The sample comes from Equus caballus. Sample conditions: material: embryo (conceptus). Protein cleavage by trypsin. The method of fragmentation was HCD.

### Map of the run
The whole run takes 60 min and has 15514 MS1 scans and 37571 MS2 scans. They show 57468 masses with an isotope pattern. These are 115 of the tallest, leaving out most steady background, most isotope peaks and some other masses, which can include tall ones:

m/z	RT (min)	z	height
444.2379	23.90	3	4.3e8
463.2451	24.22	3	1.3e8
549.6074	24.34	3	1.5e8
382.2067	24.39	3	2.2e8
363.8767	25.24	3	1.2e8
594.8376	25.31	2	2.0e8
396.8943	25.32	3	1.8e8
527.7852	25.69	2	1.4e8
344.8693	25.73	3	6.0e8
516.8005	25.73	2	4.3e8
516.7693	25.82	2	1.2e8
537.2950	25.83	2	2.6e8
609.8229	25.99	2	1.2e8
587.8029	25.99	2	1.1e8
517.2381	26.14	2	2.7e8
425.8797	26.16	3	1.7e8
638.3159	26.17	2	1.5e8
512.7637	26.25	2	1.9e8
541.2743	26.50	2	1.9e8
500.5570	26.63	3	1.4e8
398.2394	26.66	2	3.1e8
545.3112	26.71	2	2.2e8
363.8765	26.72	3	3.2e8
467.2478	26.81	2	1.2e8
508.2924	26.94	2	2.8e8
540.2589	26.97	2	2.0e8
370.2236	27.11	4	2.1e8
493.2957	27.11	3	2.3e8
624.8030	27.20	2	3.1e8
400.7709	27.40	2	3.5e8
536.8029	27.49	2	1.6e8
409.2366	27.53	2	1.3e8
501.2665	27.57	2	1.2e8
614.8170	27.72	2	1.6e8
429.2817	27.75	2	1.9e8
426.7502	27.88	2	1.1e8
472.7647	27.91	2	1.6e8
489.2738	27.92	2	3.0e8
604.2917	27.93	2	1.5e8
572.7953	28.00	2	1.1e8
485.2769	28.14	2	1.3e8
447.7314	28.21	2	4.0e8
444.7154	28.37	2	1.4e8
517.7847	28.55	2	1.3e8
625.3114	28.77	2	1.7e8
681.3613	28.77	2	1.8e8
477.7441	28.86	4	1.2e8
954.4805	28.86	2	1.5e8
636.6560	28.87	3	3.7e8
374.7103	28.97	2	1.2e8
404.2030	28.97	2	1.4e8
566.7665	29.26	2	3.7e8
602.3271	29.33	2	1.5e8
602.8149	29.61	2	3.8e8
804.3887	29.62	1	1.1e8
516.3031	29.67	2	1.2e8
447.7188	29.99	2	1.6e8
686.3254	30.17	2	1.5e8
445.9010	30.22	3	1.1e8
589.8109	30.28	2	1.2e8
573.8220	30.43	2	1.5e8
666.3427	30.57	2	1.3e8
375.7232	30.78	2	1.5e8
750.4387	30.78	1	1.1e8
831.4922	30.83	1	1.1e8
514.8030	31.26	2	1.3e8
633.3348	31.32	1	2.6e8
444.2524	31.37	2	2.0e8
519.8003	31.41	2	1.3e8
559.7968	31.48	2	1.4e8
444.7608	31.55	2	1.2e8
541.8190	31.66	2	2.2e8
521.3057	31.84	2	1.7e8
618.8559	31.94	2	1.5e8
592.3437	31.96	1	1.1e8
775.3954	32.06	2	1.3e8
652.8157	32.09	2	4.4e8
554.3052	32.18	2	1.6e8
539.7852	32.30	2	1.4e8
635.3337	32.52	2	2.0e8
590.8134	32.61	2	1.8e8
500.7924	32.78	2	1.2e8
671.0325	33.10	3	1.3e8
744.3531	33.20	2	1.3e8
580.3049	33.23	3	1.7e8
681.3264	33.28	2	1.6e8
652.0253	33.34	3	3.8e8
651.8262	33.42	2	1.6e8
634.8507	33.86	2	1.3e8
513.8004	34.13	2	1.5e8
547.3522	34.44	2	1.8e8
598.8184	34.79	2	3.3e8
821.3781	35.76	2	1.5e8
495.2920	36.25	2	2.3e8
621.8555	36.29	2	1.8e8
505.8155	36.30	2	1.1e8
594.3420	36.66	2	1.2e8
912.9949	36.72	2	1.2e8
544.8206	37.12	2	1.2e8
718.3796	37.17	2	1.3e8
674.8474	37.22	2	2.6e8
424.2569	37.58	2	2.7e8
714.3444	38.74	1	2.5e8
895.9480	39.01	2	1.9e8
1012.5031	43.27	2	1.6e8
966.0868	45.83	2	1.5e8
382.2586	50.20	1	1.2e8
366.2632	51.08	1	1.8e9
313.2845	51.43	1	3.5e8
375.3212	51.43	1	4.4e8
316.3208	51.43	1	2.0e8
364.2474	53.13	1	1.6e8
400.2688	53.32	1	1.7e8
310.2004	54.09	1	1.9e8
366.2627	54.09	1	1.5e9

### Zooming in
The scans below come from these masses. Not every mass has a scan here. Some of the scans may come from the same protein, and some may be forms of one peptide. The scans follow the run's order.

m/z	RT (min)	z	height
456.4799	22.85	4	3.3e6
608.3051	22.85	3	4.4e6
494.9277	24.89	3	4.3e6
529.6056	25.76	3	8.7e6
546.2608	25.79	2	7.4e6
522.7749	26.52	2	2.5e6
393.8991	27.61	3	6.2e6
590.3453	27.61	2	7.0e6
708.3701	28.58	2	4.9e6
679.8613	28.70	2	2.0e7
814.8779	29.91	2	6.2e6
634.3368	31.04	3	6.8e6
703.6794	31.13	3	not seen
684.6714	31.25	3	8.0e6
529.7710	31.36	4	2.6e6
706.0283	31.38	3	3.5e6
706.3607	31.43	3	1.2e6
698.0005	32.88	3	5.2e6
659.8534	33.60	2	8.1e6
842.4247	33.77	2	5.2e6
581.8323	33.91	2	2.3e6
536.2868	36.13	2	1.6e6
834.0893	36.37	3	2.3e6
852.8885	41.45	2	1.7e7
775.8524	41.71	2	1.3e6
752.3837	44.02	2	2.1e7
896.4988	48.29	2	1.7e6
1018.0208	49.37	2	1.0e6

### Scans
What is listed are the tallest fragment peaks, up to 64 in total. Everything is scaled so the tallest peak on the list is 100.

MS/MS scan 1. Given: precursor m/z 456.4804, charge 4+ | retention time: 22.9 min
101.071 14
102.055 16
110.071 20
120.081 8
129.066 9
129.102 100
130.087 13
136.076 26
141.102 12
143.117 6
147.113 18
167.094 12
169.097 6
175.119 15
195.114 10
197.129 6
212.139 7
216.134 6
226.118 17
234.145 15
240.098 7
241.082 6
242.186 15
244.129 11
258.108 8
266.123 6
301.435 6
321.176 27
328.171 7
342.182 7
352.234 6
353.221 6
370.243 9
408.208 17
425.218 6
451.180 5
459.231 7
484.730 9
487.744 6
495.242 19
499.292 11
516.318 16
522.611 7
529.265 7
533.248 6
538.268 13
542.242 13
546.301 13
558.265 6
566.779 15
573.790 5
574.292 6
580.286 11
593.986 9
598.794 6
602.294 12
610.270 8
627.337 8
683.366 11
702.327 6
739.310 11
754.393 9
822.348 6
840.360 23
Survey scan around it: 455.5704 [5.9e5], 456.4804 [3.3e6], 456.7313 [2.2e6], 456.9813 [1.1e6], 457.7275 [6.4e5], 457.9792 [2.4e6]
Proposed sequence: KLQEQLDKTEDSSSSK
Est. probability: 99%
Peaks accounted for: [(101.07, "Imm-Q"), (102.06, "Imm-E"), (129.10, "y(1)-H2O+"), (130.09, "y(1)-NH3+"), (147.11, "y(1)+"), (216.13, "y(2)-H2O+"), (234.15, "y(2)+"), (242.19, "b(2)+"), (321.18, "y(3)+"), (352.23, "b(3)-H2O+"), (353.22, "b(3)-NH3+"), (370.24, "b(3)+"), (408.21, "y(4)+"), (484.73, "y(9)++"), (495.24, "y(5)+"), (499.29, "b(4)+"), (542.24, "y(10)++"), (598.79, "y(11)++"), (610.27, "y(6)+"), (739.31, "y(7)+"), (822.35, "y(8)-H2O+"), (840.36, "y(8)+")]

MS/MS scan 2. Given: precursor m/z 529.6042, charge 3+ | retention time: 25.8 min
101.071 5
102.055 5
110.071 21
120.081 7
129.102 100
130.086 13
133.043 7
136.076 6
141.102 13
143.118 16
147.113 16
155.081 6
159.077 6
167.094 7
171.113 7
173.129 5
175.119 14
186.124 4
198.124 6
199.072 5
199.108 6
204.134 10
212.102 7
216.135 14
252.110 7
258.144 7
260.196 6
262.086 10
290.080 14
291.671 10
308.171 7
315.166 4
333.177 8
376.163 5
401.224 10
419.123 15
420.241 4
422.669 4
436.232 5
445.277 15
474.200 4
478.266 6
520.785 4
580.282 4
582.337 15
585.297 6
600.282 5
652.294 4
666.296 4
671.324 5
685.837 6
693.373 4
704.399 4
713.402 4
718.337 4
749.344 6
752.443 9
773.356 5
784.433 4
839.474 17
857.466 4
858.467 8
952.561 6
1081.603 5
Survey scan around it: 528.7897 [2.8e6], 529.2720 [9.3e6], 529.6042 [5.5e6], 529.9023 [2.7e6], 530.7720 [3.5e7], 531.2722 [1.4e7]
Proposed sequence: SKC(cam)EELSGLHGQLK as its M+1 isotope
Est. probability: 99%
Peaks accounted for: [(101.07, "Imm-Q"), (102.06, "Imm-E"), (110.07, "Imm-H"), (129.10, "y(1)-H2O+"), (130.09, "y(1)-NH3+"), (133.04, "Imm-C(cam)"), (147.11, "y(1)+"), (198.12, "b(2)-H2O+"), (199.11, "b(2)-NH3+"), (216.14, "b(2)+"), (258.14, "internal LSG"), (260.20, "y(2)+"), (291.67, "y(5)++"), (308.17, "internal GLH"), (376.16, "b(3)+"), (419.12, "internal C(cam)EE"), (420.24, "y(8)++"), (436.23, "internal LHGQ"), (445.28, "y(4)+"), (582.34, "y(5)+"), (685.84, "y(12)++"), (752.44, "y(7)+"), (839.47, "y(8)+"), (952.56, "y(9)+"), (1081.60, "y(10)+")]

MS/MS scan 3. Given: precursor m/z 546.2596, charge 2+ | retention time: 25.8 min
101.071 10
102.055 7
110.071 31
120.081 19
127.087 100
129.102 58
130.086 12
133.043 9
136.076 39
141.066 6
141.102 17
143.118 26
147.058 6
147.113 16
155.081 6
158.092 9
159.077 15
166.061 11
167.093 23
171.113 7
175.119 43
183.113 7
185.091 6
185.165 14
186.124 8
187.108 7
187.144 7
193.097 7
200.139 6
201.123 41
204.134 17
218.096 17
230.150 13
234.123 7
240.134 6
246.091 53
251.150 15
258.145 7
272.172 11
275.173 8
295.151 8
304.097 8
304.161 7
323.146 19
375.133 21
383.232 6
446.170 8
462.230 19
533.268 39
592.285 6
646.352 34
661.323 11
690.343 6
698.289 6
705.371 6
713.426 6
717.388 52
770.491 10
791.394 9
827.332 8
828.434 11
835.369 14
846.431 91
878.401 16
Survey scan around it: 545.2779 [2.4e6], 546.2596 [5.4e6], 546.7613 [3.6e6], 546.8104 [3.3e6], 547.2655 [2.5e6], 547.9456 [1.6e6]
Proposed sequence: (carb)-AMEALASAER
Est. probability: 80%
Peaks accounted for: [(102.06, "Imm-E"), (158.09, "y(1)-NH3+"), (175.12, "y(1)+"), (218.10, "a(2)+"), (246.09, "b(2)+"), (304.16, "y(2)+"), (375.13, "b(3)+"), (446.17, "b(4)+"), (462.23, "y(4)+"), (533.27, "y(5)+"), (646.35, "y(6)+"), (717.39, "y(7)+"), (846.43, "y(8)+")]

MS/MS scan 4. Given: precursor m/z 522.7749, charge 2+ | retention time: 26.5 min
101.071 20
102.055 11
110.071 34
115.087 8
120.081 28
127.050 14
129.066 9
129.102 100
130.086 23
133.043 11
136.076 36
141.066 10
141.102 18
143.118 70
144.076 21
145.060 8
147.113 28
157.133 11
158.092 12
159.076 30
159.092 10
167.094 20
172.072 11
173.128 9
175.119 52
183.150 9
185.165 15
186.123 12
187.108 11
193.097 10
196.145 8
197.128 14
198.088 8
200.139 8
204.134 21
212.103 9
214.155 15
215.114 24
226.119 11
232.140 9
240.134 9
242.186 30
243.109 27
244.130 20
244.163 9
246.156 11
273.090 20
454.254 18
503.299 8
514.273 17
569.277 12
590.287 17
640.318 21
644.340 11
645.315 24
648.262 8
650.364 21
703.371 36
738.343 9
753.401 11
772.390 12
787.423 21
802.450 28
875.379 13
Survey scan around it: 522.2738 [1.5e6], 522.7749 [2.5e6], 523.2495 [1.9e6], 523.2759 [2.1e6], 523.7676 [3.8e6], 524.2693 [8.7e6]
Proposed sequence: (cam)-NAVLNTEAR
Est. probability: 85%
Peaks accounted for: [(102.06, "Imm-E"), (144.08, "a(1)+"), (158.09, "y(1)-NH3+"), (172.07, "b(1)+"), (175.12, "y(1)+"), (215.11, "a(2)+"), (243.11, "b(2)+"), (246.16, "y(2)+"), (590.29, "y(5)+"), (703.37, "y(6)+"), (802.45, "y(7)+")]

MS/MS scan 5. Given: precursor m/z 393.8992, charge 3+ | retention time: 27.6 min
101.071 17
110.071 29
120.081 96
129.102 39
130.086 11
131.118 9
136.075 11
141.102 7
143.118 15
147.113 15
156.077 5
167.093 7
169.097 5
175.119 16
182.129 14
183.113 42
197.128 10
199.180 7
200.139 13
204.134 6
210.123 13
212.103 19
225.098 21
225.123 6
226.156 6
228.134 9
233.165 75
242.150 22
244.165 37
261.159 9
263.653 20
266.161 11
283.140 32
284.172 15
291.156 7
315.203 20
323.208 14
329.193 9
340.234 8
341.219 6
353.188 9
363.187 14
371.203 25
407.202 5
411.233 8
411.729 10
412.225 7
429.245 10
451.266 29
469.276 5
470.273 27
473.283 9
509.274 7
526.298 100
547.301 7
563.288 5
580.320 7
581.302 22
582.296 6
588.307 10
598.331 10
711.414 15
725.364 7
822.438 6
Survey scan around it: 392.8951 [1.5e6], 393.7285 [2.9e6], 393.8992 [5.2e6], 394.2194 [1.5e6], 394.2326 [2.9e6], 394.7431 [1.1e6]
Proposed sequence: QVLQLQVSHK
Est. probability: 99%
Peaks accounted for: [(101.07, "a(1)+"), (110.07, "Imm-H"), (129.10, "y(1)-H2O+"), (130.09, "y(1)-NH3+"), (147.11, "y(1)+"), (200.14, "a(2)+"), (210.12, "b(2)-H2O+"), (228.13, "b(2)+"), (266.16, "y(2)-H2O+"), (284.17, "y(2)+"), (291.16, "y(5)-NH3++"), (323.21, "b(3)-H2O+"), (341.22, "b(3)+"), (371.20, "y(3)+"), (411.23, "y(7)-H2O++"), (411.73, "y(7)-NH3++"), (451.27, "b(4)-H2O+"), (469.28, "b(4)+"), (470.27, "y(4)+"), (580.32, "y(5)-H2O+"), (581.30, "y(5)-NH3+"), (598.33, "y(5)+"), (711.41, "y(6)+")]

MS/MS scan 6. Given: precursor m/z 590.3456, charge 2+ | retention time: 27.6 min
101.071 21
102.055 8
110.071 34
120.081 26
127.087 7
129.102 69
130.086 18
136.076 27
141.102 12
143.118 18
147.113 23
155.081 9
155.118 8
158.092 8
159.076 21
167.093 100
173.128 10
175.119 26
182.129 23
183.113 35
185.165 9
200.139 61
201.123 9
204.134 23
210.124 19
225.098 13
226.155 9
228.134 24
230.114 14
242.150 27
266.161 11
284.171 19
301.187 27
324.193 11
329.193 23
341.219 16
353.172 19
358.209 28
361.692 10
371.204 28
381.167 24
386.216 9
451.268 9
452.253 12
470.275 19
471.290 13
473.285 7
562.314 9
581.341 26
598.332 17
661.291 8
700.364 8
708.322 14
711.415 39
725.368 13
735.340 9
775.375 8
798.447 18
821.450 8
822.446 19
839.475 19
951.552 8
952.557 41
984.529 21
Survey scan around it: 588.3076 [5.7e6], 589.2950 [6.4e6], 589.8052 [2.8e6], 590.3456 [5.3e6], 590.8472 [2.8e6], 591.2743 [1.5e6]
The same neutral mass as scan 5, in a different charge state and at about the same time. Shared peaks include that scan's b(2)+, b(3)+, y(1)+, y(2)+, y(3)+, y(4)+, y(5)+ and y(6)+.
Proposed sequence: QVLQLQVSHK
Est. probability: 99%
Peaks accounted for: [(101.07, "a(1)+"), (110.07, "Imm-H"), (129.10, "y(1)-H2O+"), (130.09, "y(1)-NH3+"), (147.11, "y(1)+"), (200.14, "a(2)+"), (210.12, "b(2)-H2O+"), (228.13, "b(2)+"), (266.16, "y(2)-H2O+"), (284.17, "y(2)+"), (324.19, "b(3)-NH3+"), (341.22, "b(3)+"), (371.20, "y(3)+"), (451.27, "b(4)-H2O+"), (452.25, "b(4)-NH3+"), (470.28, "y(4)+"), (581.34, "p-H2O++"), (598.33, "y(5)+"), (711.42, "y(6)+"), (822.45, "y(7)-NH3+"), (839.48, "y(7)+"), (952.56, "y(8)+")]

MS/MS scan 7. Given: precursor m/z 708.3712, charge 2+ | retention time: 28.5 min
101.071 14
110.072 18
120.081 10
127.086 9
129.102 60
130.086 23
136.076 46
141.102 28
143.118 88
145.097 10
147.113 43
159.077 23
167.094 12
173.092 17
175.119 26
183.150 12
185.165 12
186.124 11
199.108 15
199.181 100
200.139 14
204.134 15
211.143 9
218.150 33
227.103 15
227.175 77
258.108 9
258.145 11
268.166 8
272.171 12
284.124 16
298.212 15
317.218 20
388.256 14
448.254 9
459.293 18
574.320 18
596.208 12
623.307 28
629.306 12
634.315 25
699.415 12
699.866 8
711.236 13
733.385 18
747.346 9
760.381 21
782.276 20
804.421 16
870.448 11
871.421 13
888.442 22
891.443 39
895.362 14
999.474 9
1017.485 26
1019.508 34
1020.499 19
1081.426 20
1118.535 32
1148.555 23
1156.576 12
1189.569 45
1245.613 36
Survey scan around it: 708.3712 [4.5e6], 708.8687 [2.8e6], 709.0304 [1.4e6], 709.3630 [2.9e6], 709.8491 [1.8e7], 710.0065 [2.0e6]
Proposed sequence: LLATEQE(cam)DAAVAK
Est. probability: 70%
Peaks accounted for: [(101.07, "Imm-Q"), (129.10, "y(1)-H2O+"), (130.09, "y(1)-NH3+"), (147.11, "y(1)+"), (199.18, "a(2)+"), (200.14, "y(2)-H2O+"), (218.15, "y(2)+"), (227.18, "b(2)+"), (258.11, "internal DAA"), (298.21, "b(3)+"), (317.22, "y(3)+"), (388.26, "y(4)+"), (459.29, "y(5)+"), (574.32, "y(6)+"), (760.38, "y(7)+"), (871.42, "y(8)-NH3+"), (888.44, "y(8)+"), (999.47, "y(9)-H2O+"), (1017.49, "y(9)+"), (1118.54, "y(10)+"), (1189.57, "y(11)+")]

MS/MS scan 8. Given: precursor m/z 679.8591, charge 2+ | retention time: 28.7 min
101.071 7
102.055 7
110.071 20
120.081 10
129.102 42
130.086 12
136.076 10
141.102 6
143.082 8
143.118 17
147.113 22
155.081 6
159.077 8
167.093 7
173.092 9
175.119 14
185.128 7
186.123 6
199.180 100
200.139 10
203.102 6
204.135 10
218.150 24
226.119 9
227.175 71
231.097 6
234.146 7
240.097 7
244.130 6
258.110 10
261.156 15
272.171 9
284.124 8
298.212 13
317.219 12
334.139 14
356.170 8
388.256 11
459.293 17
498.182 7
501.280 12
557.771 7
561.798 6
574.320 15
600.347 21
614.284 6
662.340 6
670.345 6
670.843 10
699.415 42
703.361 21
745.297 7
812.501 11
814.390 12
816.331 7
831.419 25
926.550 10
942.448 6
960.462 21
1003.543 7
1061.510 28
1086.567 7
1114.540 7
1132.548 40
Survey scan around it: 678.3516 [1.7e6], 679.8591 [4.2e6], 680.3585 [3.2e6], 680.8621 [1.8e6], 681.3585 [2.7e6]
Proposed sequence: LLATEQEDAAVAK
Est. probability: 99%
Peaks accounted for: [(101.07, "Imm-Q"), (102.06, "Imm-E"), (129.10, "y(1)-H2O+"), (130.09, "y(1)-NH3+"), (143.08, "internal AA"), (147.11, "y(1)+"), (155.08, "internal AT-H2O"), (173.09, "internal AT"), (185.13, "internal LA"), (199.18, "a(2)+"), (200.14, "y(2)-H2O+"), (203.10, "internal TE-CO"), (218.15, "y(2)+"), (227.18, "b(2)+"), (231.10, "internal TE"), (240.10, "internal EQ-H2O"), (258.11, "internal EQ"), (298.21, "b(3)+"), (317.22, "y(3)+"), (388.26, "y(4)+"), (459.29, "y(5)+"), (557.77, "y(11)-H2O++"), (574.32, "y(6)+"), (703.36, "y(7)+"), (814.39, "y(8)-NH3+"), (831.42, "y(8)+"), (942.45, "y(9)-H2O+"), (960.46, "y(9)+"), (1061.51, "y(10)+"), (1114.54, "y(11)-H2O+"), (1132.55, "y(11)+")]

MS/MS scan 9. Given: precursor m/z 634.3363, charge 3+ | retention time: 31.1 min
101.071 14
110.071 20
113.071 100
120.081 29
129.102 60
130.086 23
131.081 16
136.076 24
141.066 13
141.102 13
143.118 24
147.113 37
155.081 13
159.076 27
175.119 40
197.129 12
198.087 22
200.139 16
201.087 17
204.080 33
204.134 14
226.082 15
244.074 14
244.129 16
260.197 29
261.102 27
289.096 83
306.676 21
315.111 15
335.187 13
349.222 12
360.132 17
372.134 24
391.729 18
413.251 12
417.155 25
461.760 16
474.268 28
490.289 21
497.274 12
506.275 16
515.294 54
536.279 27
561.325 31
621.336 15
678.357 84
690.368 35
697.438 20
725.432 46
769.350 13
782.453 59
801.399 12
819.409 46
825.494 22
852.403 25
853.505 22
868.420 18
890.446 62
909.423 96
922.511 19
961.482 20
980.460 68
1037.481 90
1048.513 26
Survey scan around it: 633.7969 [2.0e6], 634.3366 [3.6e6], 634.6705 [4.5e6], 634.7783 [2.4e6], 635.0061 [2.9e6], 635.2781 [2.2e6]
Proposed sequence: LRSTGPLGASAAEEATELK
Est. probability: 99%
Peaks accounted for: [(129.10, "y(1)-H2O+"), (130.09, "y(1)-NH3+"), (147.11, "y(1)+"), (260.20, "y(2)+"), (306.68, "b(6)++"), (391.73, "b(8)++"), (461.76, "b(10)-H2O++"), (490.29, "y(4)+"), (497.27, "internal PLGASA"), (515.29, "b(5)+"), (561.33, "y(5)+"), (690.37, "y(6)+"), (697.44, "a(7)+"), (725.43, "b(7)+"), (782.45, "b(8)+"), (801.40, "y(7)-H2O+"), (819.41, "y(7)+"), (890.45, "y(8)+"), (922.51, "b(10)-H2O+"), (961.48, "y(9)+"), (1048.51, "y(10)+")]

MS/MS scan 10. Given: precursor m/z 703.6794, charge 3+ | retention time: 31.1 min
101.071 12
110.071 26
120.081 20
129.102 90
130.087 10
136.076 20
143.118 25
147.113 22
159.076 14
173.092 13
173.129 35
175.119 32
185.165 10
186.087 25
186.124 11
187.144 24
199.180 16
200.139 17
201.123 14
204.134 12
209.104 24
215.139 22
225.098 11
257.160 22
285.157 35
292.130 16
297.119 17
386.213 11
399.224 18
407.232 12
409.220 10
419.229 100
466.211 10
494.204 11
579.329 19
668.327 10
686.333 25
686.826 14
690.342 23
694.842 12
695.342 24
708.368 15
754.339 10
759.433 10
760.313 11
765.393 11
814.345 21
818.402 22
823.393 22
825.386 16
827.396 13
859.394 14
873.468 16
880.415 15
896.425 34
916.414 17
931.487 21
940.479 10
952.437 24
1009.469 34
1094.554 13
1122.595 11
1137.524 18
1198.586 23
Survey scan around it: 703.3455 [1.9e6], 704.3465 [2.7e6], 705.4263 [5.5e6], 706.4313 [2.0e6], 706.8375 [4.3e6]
Proposed sequence: unassigned

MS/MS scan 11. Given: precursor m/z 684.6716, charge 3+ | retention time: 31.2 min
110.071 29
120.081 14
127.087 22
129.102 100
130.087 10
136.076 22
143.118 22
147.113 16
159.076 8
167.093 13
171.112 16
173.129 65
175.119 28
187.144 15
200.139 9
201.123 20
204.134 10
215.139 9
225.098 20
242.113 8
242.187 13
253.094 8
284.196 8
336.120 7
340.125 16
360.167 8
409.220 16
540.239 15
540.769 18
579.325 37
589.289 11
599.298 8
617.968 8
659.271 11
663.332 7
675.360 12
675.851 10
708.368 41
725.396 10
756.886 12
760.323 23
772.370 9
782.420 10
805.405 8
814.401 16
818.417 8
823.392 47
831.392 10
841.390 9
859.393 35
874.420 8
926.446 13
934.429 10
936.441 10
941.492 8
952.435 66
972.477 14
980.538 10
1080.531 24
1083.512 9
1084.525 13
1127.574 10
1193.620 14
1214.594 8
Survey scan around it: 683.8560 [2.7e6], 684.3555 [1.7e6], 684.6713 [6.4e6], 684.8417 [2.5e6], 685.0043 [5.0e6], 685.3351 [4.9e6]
Proposed sequence: SLSHDYGVLKEDEGIAYR
Est. probability: 99%
Peaks accounted for: [(110.07, "Imm-H"), (136.08, "Imm-Y"), (143.12, "internal GI-CO"), (171.11, "internal GI"), (173.13, "a(2)+"), (175.12, "y(1)+"), (201.12, "b(2)+"), (225.10, "internal SH"), (242.19, "internal LK"), (253.09, "internal HD"), (336.12, "internal DYG"), (340.13, "internal SHD"), (409.22, "y(3)+"), (540.24, "b(5)+"), (540.77, "y(9)++"), (579.33, "y(5)+"), (617.97, "y(16)+++"), (675.36, "y(12)++"), (708.37, "y(6)+"), (756.89, "y(13)++"), (760.32, "b(7)+"), (814.40, "y(14)++"), (823.39, "y(7)+"), (841.39, "b(8)-H2O+"), (859.39, "b(8)+"), (874.42, "y(15)-NH3++"), (926.45, "y(16)++"), (934.43, "y(8)-H2O+"), (952.44, "y(8)+"), (972.48, "b(9)+"), (1080.53, "y(9)+"), (1193.62, "y(10)+")]

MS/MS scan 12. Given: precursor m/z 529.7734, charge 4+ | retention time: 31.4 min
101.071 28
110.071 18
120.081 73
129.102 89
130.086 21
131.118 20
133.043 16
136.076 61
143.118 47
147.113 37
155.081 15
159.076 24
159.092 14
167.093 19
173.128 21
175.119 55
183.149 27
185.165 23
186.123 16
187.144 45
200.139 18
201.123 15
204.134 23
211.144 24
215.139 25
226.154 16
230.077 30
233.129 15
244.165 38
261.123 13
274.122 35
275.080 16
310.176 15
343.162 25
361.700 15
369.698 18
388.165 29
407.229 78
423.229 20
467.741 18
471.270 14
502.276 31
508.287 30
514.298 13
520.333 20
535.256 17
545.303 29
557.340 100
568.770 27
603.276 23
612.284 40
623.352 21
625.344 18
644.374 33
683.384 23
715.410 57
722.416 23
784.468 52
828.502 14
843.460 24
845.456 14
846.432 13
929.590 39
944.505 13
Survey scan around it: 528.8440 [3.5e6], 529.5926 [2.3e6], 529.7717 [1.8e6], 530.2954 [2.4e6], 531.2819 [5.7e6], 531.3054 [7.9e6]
Proposed sequence: KRGEPGPPDSDSPLYLPYK
Est. probability: 99%
Peaks accounted for: [(129.10, "y(1)-H2O+"), (130.09, "y(1)-NH3+"), (136.08, "Imm-Y"), (147.11, "y(1)+"), (310.18, "y(2)+"), (361.70, "b(7)++"), (407.23, "y(3)+"), (467.74, "b(9)++"), (471.27, "b(4)+"), (568.77, "b(11)++"), (603.28, "b(12)-H2O++"), (612.28, "b(12)++"), (625.34, "b(6)+"), (683.38, "y(5)+"), (846.43, "b(16)-H2O++")]

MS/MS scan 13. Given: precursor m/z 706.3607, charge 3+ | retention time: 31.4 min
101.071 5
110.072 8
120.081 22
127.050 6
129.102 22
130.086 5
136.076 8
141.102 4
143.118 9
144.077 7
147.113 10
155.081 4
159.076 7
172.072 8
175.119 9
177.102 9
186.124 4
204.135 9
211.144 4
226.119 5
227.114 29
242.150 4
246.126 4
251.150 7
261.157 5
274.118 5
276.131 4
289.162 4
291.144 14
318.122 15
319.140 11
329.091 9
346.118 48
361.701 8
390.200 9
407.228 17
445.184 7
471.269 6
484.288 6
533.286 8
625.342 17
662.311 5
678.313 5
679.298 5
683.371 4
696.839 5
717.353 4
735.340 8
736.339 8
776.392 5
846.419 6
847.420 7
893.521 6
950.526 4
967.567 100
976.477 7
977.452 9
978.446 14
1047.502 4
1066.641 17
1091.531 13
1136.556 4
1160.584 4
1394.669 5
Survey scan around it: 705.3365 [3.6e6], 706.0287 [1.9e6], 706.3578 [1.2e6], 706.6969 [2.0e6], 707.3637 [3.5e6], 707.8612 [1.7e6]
Proposed sequence: KRGEPGPPDSDSPLYLPYK as its M+1 isotope
Est. probability: 90%
Peaks accounted for: [(129.10, "y(1)-H2O+"), (130.09, "y(1)-NH3+"), (136.08, "Imm-Y"), (147.11, "y(1)+"), (361.70, "b(7)++"), (390.20, "y(3)-NH3+"), (407.23, "y(3)+"), (471.27, "b(4)+"), (625.34, "b(6)+"), (683.37, "y(5)+"), (717.35, "b(14)++"), (846.42, "b(16)-H2O++"), (893.52, "y(7)+"), (976.48, "b(18)-H2O++"), (1136.56, "b(11)+"), (1394.67, "y(12)+")]

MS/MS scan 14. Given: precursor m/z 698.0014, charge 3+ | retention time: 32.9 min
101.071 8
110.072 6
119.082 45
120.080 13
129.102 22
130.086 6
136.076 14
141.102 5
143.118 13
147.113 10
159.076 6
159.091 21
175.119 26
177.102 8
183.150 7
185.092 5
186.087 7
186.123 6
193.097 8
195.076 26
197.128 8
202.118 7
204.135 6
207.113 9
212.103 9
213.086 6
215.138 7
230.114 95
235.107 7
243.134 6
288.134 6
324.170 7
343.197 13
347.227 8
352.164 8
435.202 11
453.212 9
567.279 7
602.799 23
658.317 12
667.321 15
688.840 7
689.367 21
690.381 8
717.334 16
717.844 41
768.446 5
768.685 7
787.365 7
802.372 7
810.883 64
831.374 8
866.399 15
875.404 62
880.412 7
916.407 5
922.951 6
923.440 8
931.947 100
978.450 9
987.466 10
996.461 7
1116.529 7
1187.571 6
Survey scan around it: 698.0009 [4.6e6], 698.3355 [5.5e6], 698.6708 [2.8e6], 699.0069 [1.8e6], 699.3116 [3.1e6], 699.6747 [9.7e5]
Proposed sequence: TQLEWTEASLEDEQTRR
Est. probability: 99%
Peaks accounted for: [(101.07, "Imm-Q"), (159.08, "internal AS"), (159.09, "Imm-W"), (175.12, "y(1)+"), (202.12, "a(2)+"), (212.10, "b(2)-H2O+"), (213.09, "b(2)-NH3+"), (215.14, "internal LE-CO"), (230.11, "b(2)+"), (243.13, "internal LE"), (288.13, "internal WT"), (343.20, "b(3)+"), (567.28, "y(9)++"), (602.80, "y(10)++"), (658.32, "b(5)+"), (667.32, "y(11)++"), (689.37, "y(5)+"), (717.84, "y(12)++"), (787.37, "y(6)-NH3+"), (802.37, "y(13)-NH3++"), (810.88, "y(13)++"), (866.40, "y(14)-H2O++"), (875.40, "y(14)++"), (916.41, "y(7)-NH3+"), (923.44, "y(15)-NH3++"), (931.95, "y(15)++"), (987.47, "y(16)-NH3++"), (1116.53, "y(9)-NH3+"), (1187.57, "y(10)-NH3+")]

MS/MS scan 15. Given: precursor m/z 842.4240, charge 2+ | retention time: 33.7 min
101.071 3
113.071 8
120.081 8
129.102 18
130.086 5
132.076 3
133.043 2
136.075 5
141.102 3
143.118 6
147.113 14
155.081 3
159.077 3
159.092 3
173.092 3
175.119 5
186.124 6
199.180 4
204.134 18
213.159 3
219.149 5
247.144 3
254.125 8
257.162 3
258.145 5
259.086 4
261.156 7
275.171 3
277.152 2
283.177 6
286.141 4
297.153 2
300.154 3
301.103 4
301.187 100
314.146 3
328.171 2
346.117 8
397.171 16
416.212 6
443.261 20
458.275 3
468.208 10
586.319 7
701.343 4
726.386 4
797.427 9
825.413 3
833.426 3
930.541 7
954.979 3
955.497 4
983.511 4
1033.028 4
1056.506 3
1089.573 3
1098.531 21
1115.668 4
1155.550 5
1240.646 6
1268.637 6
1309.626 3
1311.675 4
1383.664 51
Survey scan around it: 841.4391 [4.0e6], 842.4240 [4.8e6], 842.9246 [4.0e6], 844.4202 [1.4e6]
Proposed sequence: (cam)-NRPTSIAWDGLDPGK
Est. probability: 65%
Peaks accounted for: [(129.10, "y(1)-H2O+"), (130.09, "y(1)-NH3+"), (147.11, "y(1)+"), (155.08, "internal PG"), (159.09, "Imm-W"), (186.12, "y(2)-H2O+"), (204.13, "y(2)+"), (283.18, "y(3)-H2O+"), (286.14, "internal PTS"), (301.19, "y(3)+"), (328.17, "b(2)+"), (416.21, "y(4)+"), (586.32, "y(6)+"), (701.34, "y(7)+"), (726.39, "b(6)+"), (797.43, "b(7)+"), (833.43, "p-H2O++"), (983.51, "b(8)+"), (1098.53, "b(9)+"), (1155.55, "b(10)+"), (1240.65, "a(11)+"), (1268.64, "b(11)+"), (1383.66, "b(12)+")]

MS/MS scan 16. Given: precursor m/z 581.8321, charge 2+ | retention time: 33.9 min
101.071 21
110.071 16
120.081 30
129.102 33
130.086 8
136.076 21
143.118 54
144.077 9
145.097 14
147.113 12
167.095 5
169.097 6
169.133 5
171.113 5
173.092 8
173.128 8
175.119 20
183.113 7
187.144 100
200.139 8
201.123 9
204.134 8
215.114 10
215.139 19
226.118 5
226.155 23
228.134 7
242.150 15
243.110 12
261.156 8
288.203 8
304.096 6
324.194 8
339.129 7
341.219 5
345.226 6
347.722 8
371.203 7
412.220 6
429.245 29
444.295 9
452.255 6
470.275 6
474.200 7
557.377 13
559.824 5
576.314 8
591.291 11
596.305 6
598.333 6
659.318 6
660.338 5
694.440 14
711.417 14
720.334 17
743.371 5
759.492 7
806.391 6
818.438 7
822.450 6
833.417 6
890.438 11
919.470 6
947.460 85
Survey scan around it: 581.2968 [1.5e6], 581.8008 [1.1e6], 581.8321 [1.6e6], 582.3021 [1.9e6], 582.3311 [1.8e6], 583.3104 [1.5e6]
Compared with scan 5, the neutral mass is about 17.03 Da lighter. Shared peaks include that scan's y(1)+, y(3)+, y(4)+, y(5)+ and y(6)+. Shifted by that mass: that scan's b(3)+ to 324.19, b(4)+ to 452.26.
Proposed sequence: (pyro)-QVLQLQVSHK
Est. probability: 90%
Peaks accounted for: [(101.07, "Imm-Q"), (110.07, "Imm-H"), (129.10, "y(1)-H2O+"), (130.09, "y(1)-NH3+"), (147.11, "y(1)+"), (183.11, "a(2)+"), (324.19, "b(3)+"), (371.20, "y(3)+"), (452.26, "b(4)+"), (470.28, "y(4)+"), (598.33, "y(5)+"), (711.42, "y(6)+"), (822.45, "y(7)-NH3+")]

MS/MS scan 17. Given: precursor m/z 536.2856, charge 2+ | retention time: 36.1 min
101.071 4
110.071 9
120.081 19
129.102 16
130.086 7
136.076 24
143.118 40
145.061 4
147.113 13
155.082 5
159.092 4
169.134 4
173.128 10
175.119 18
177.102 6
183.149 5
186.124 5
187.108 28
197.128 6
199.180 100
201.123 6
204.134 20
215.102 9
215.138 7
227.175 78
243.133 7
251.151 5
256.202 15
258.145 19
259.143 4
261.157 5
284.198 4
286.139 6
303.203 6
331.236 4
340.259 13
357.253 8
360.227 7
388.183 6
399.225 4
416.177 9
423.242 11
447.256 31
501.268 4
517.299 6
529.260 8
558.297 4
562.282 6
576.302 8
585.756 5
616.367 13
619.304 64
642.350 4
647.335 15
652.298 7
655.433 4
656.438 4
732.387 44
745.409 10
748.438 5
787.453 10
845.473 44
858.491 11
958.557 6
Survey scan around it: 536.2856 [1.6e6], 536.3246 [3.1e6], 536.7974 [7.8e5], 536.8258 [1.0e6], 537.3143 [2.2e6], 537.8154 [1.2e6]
Proposed sequence: (pyro)-QLSLAEAQTK
Est. probability: 90%
Peaks accounted for: [(101.07, "Imm-Q"), (129.10, "y(1)-H2O+"), (130.09, "y(1)-NH3+"), (147.11, "y(1)+"), (197.13, "a(2)+"), (447.26, "y(4)+"), (558.30, "y(5)-H2O+"), (576.30, "y(5)+"), (647.34, "y(6)+")]

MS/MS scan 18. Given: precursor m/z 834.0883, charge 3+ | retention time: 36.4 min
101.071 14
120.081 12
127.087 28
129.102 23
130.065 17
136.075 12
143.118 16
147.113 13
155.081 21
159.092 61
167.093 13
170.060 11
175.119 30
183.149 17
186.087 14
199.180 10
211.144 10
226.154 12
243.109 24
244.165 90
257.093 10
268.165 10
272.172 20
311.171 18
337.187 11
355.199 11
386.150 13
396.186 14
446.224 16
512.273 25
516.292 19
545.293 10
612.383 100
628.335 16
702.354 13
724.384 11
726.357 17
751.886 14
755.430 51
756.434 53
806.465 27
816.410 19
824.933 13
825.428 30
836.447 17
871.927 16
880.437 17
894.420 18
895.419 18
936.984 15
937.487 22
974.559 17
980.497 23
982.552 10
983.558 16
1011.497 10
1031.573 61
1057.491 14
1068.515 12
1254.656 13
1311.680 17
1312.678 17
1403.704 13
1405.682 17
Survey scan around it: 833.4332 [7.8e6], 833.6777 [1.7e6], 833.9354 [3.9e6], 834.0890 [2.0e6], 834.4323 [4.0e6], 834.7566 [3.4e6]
Proposed sequence: WSGPLSLQEVDEQPQH(cam)PLQVR
Est. probability: 90%
Peaks accounted for: [(101.07, "Imm-Q"), (159.09, "Imm-W"), (175.12, "y(1)+"), (268.17, "internal GPL"), (355.20, "internal SGPL"), (516.29, "y(8)++"), (612.38, "y(5)+"), (702.35, "y(11)++"), (751.89, "y(12)++"), (806.47, "y(6)+"), (816.41, "y(13)++"), (871.93, "y(14)-NH3++"), (880.44, "y(14)++"), (936.98, "y(15)++"), (937.49, "y(15)++ 13C"), (980.50, "y(16)++"), (1031.57, "y(8)+"), (1403.70, "y(11)+")]

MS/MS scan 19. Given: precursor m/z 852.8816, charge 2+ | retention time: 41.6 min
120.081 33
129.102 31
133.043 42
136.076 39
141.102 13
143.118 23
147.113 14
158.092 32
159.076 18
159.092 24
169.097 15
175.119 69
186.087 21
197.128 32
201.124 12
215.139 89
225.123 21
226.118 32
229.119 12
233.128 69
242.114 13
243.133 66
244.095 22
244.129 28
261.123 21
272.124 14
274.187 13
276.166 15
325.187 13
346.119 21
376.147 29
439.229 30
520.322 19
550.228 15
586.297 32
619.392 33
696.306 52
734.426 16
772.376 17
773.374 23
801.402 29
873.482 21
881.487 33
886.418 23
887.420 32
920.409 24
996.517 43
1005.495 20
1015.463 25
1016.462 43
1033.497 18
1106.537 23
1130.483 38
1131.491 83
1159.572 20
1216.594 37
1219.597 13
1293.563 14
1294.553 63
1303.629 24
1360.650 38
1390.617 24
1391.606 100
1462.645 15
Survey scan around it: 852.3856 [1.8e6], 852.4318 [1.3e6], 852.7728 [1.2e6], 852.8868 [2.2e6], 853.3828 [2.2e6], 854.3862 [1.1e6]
Proposed sequence: ELAPYDEN(deam)WFYTR
Est. probability: 90%
Peaks accounted for: [(120.08, "Imm-F"), (136.08, "Imm-Y"), (158.09, "y(1)-NH3+"), (159.09, "Imm-W"), (175.12, "y(1)+"), (215.14, "a(2)+"), (225.12, "b(2)-H2O+"), (243.13, "b(2)+"), (276.17, "y(2)+"), (439.23, "y(3)+"), (586.30, "y(4)+"), (696.31, "y(10)++"), (772.38, "y(5)+"), (887.42, "y(6)+"), (1016.46, "y(7)+"), (1131.49, "y(8)+"), (1294.55, "y(9)+"), (1391.61, "y(10)+"), (1462.65, "y(11)+")]

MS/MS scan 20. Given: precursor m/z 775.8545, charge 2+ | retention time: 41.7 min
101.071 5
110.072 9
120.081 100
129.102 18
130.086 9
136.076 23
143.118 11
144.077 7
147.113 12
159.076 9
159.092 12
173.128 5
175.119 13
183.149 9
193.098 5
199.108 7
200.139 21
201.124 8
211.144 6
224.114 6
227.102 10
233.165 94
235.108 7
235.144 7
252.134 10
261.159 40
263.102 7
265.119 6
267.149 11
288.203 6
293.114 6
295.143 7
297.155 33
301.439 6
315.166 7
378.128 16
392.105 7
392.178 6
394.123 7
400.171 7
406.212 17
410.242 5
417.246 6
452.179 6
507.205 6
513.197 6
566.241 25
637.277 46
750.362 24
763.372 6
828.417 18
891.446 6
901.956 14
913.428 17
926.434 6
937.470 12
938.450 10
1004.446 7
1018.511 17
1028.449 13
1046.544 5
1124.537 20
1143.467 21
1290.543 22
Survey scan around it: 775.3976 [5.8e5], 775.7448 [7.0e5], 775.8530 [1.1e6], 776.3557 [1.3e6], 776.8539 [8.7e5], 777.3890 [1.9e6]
Proposed sequence: IFFDDYIAC(cam)C(cam)VK
Est. probability: 99%
Peaks accounted for: [(120.08, "Imm-F"), (129.10, "y(1)-H2O+"), (130.09, "y(1)-NH3+"), (136.08, "Imm-Y"), (147.11, "y(1)+"), (233.17, "a(2)+"), (235.11, "internal FD-CO"), (261.16, "b(2)+"), (263.10, "internal FD"), (267.15, "internal FF-CO"), (295.14, "internal FF"), (378.13, "internal FDD"), (392.11, "internal AC(cam)C(cam)"), (392.18, "internal DYI"), (394.12, "internal DDY"), (406.21, "y(3)+"), (507.21, "internal DDYI"), (566.24, "y(4)+"), (637.28, "y(5)+"), (750.36, "y(6)+"), (913.43, "y(7)+"), (1028.45, "y(8)+"), (1143.47, "y(9)+"), (1290.54, "y(10)+")]

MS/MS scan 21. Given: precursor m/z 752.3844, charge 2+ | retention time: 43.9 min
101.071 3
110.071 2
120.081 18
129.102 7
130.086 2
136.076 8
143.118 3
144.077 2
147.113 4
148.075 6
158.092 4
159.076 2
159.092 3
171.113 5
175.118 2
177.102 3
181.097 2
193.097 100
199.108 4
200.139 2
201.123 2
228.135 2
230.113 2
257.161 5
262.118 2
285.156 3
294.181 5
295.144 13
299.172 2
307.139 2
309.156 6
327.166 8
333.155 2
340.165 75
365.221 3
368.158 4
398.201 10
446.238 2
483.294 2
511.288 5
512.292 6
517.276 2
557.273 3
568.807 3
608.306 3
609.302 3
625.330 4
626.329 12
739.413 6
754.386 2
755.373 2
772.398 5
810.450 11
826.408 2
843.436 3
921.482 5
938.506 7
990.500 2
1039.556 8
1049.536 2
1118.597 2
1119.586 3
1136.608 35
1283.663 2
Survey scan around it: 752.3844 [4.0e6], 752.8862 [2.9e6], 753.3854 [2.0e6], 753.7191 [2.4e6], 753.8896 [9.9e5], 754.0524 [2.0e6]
Proposed sequence: TGAPKGSRFTHSEK as its M+1 isotope
Est. probability: 50%
Peaks accounted for: [(110.07, "Imm-H"), (120.08, "Imm-F"), (129.10, "y(1)-H2O+"), (130.09, "y(1)-NH3+"), (147.11, "y(1)+"), (159.08, "b(2)+"), (230.11, "b(3)+"), (299.17, "a(4)+"), (309.16, "b(4)-H2O+"), (327.17, "b(4)+")]

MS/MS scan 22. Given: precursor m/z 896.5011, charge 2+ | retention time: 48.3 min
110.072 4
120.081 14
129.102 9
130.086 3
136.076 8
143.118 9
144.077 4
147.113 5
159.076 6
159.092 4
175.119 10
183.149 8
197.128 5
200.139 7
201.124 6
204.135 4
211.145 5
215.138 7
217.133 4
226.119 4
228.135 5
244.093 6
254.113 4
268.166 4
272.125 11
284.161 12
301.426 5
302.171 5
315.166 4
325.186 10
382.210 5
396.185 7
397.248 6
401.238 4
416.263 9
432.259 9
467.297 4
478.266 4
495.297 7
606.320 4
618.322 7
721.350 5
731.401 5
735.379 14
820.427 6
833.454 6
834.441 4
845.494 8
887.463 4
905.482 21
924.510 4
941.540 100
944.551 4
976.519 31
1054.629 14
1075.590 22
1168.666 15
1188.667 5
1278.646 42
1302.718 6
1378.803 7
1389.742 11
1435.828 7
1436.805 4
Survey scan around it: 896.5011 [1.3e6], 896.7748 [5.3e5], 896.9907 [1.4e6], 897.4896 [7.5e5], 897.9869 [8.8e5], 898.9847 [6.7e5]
Proposed sequence: EGGLGPLNIPLLAD(cam)VTR
Est. probability: 40%
Peaks accounted for: [(159.08, "a(2)+"), (175.12, "y(1)+"), (228.14, "internal GGL"), (244.09, "b(3)+"), (268.17, "internal LGP"), (325.19, "internal PLN"), (382.21, "internal GPLN"), (396.19, "b(5)-H2O+"), (606.32, "b(7)-H2O+"), (618.32, "y(5)+"), (721.35, "b(8)-NH3+"), (731.40, "y(6)+"), (833.45, "b(9)-H2O+"), (834.44, "b(9)-NH3+"), (924.51, "y(8)-NH3+"), (941.54, "y(8)+"), (1054.63, "y(9)+"), (1168.67, "y(10)+"), (1378.80, "y(12)+"), (1435.83, "y(13)+")]

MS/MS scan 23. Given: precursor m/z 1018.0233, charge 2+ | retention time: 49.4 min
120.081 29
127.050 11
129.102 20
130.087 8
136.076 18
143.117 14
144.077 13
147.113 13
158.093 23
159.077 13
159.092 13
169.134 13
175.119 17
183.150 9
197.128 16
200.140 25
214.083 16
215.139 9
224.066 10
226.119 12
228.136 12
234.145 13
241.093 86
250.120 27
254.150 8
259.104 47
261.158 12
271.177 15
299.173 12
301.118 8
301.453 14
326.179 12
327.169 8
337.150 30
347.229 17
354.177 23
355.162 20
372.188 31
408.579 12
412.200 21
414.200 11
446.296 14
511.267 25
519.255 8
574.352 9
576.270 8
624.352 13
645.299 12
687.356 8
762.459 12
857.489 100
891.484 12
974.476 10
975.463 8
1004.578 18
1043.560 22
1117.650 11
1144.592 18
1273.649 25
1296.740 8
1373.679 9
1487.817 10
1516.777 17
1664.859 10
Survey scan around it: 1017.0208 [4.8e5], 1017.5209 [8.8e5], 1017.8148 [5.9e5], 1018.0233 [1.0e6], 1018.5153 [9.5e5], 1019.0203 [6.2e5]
Proposed sequence: (cam)-NSLFGSVETWPWQVLSK
Est. probability: 40%
Peaks accounted for: [(120.08, "Imm-F"), (129.10, "y(1)-H2O+"), (130.09, "y(1)-NH3+"), (144.08, "a(1)+"), (147.11, "y(1)+"), (159.09, "Imm-W"), (200.14, "internal QV-CO"), (228.14, "internal QV"), (234.15, "y(2)+"), (241.09, "b(2)-H2O+"), (259.10, "b(2)+"), (261.16, "internal LF"), (347.23, "y(3)+"), (354.18, "b(3)-H2O+"), (355.16, "b(3)-NH3+"), (372.19, "b(3)+"), (412.20, "internal PWQ"), (446.30, "y(4)+"), (511.27, "internal PWQV"), (519.26, "b(4)+"), (574.35, "y(5)+"), (576.27, "b(5)+"), (624.35, "internal PWQVL"), (645.30, "b(6)-H2O+"), (857.49, "y(7)+"), (1043.56, "y(8)+"), (1273.65, "y(10)+"), (1516.78, "y(13)+")]

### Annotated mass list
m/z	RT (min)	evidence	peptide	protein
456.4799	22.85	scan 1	KLQEQLDKTEDSSSSK	RRBP1
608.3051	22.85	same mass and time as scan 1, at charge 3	KLQEQLDKTEDSSSSK	RRBP1
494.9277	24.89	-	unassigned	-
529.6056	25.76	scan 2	SKC(cam)EELSGLHGQLK as its M+1 isotope	RRBP1
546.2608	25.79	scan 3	(carb)-AMEALASAER (uncertain)	RRBP1, if the peptide is right
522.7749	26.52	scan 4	(cam)-NAVLNTEAR	NCLN
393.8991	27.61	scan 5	QVLQLQVSHK	RRBP1
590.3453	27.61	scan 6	QVLQLQVSHK	RRBP1
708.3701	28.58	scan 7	LLATEQE(cam)DAAVAK (uncertain)	RRBP1, if the peptide is right
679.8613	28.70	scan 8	LLATEQEDAAVAK	RRBP1
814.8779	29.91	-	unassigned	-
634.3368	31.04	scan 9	LRSTGPLGASAAEEATELK	RRBP1
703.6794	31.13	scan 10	unassigned	-
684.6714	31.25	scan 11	SLSHDYGVLKEDEGIAYR	PRDX2
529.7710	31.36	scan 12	KRGEPGPPDSDSPLYLPYK	RRBP1
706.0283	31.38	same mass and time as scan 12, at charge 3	KRGEPGPPDSDSPLYLPYK	RRBP1
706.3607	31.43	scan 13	KRGEPGPPDSDSPLYLPYK as its M+1 isotope	RRBP1
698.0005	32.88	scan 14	TQLEWTEASLEDEQTRR	RRBP1
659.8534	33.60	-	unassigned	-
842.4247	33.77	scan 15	(cam)-NRPTSIAWDGLDPGK (uncertain)	PEBP1, if the peptide is right
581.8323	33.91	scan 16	(pyro)-QVLQLQVSHK	RRBP1
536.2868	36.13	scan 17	(pyro)-QLSLAEAQTK	RRBP1
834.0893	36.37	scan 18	WSGPLSLQEVDEQPQH(cam)PLQVR	PEBP1
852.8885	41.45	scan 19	ELAPYDEN(deam)WFYTR	RPS19
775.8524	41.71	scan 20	IFFDDYIAC(cam)C(cam)VK	GCA
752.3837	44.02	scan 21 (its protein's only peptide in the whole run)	TGAPKGSRFTHSEK as its M+1 isotope (only a guess)	CCDC22, if the peptide is right (rests on one peptide)
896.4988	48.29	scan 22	EGGLGPLNIPLLAD(cam)VTR (only a guess)	PRDX2, if the peptide is right
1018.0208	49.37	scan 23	(cam)-NSLFGSVETWPWQVLSK (only a guess)	HEBP1, if the peptide is right

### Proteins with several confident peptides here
- Scans 1, 2, 5, 6, 8, 9, 12, 13, 14, 16 and 17: 8 peptides of Ribosome-binding protein 1 (RRBP1, F7D6B3). These scans cover residues 662-680, 737-749, 894-903, 960-973, 1084-1093, 1321-1337, 1361-1379 and 1419-1434 of its 1439 residues. Scans 3 and 7 may belong here too.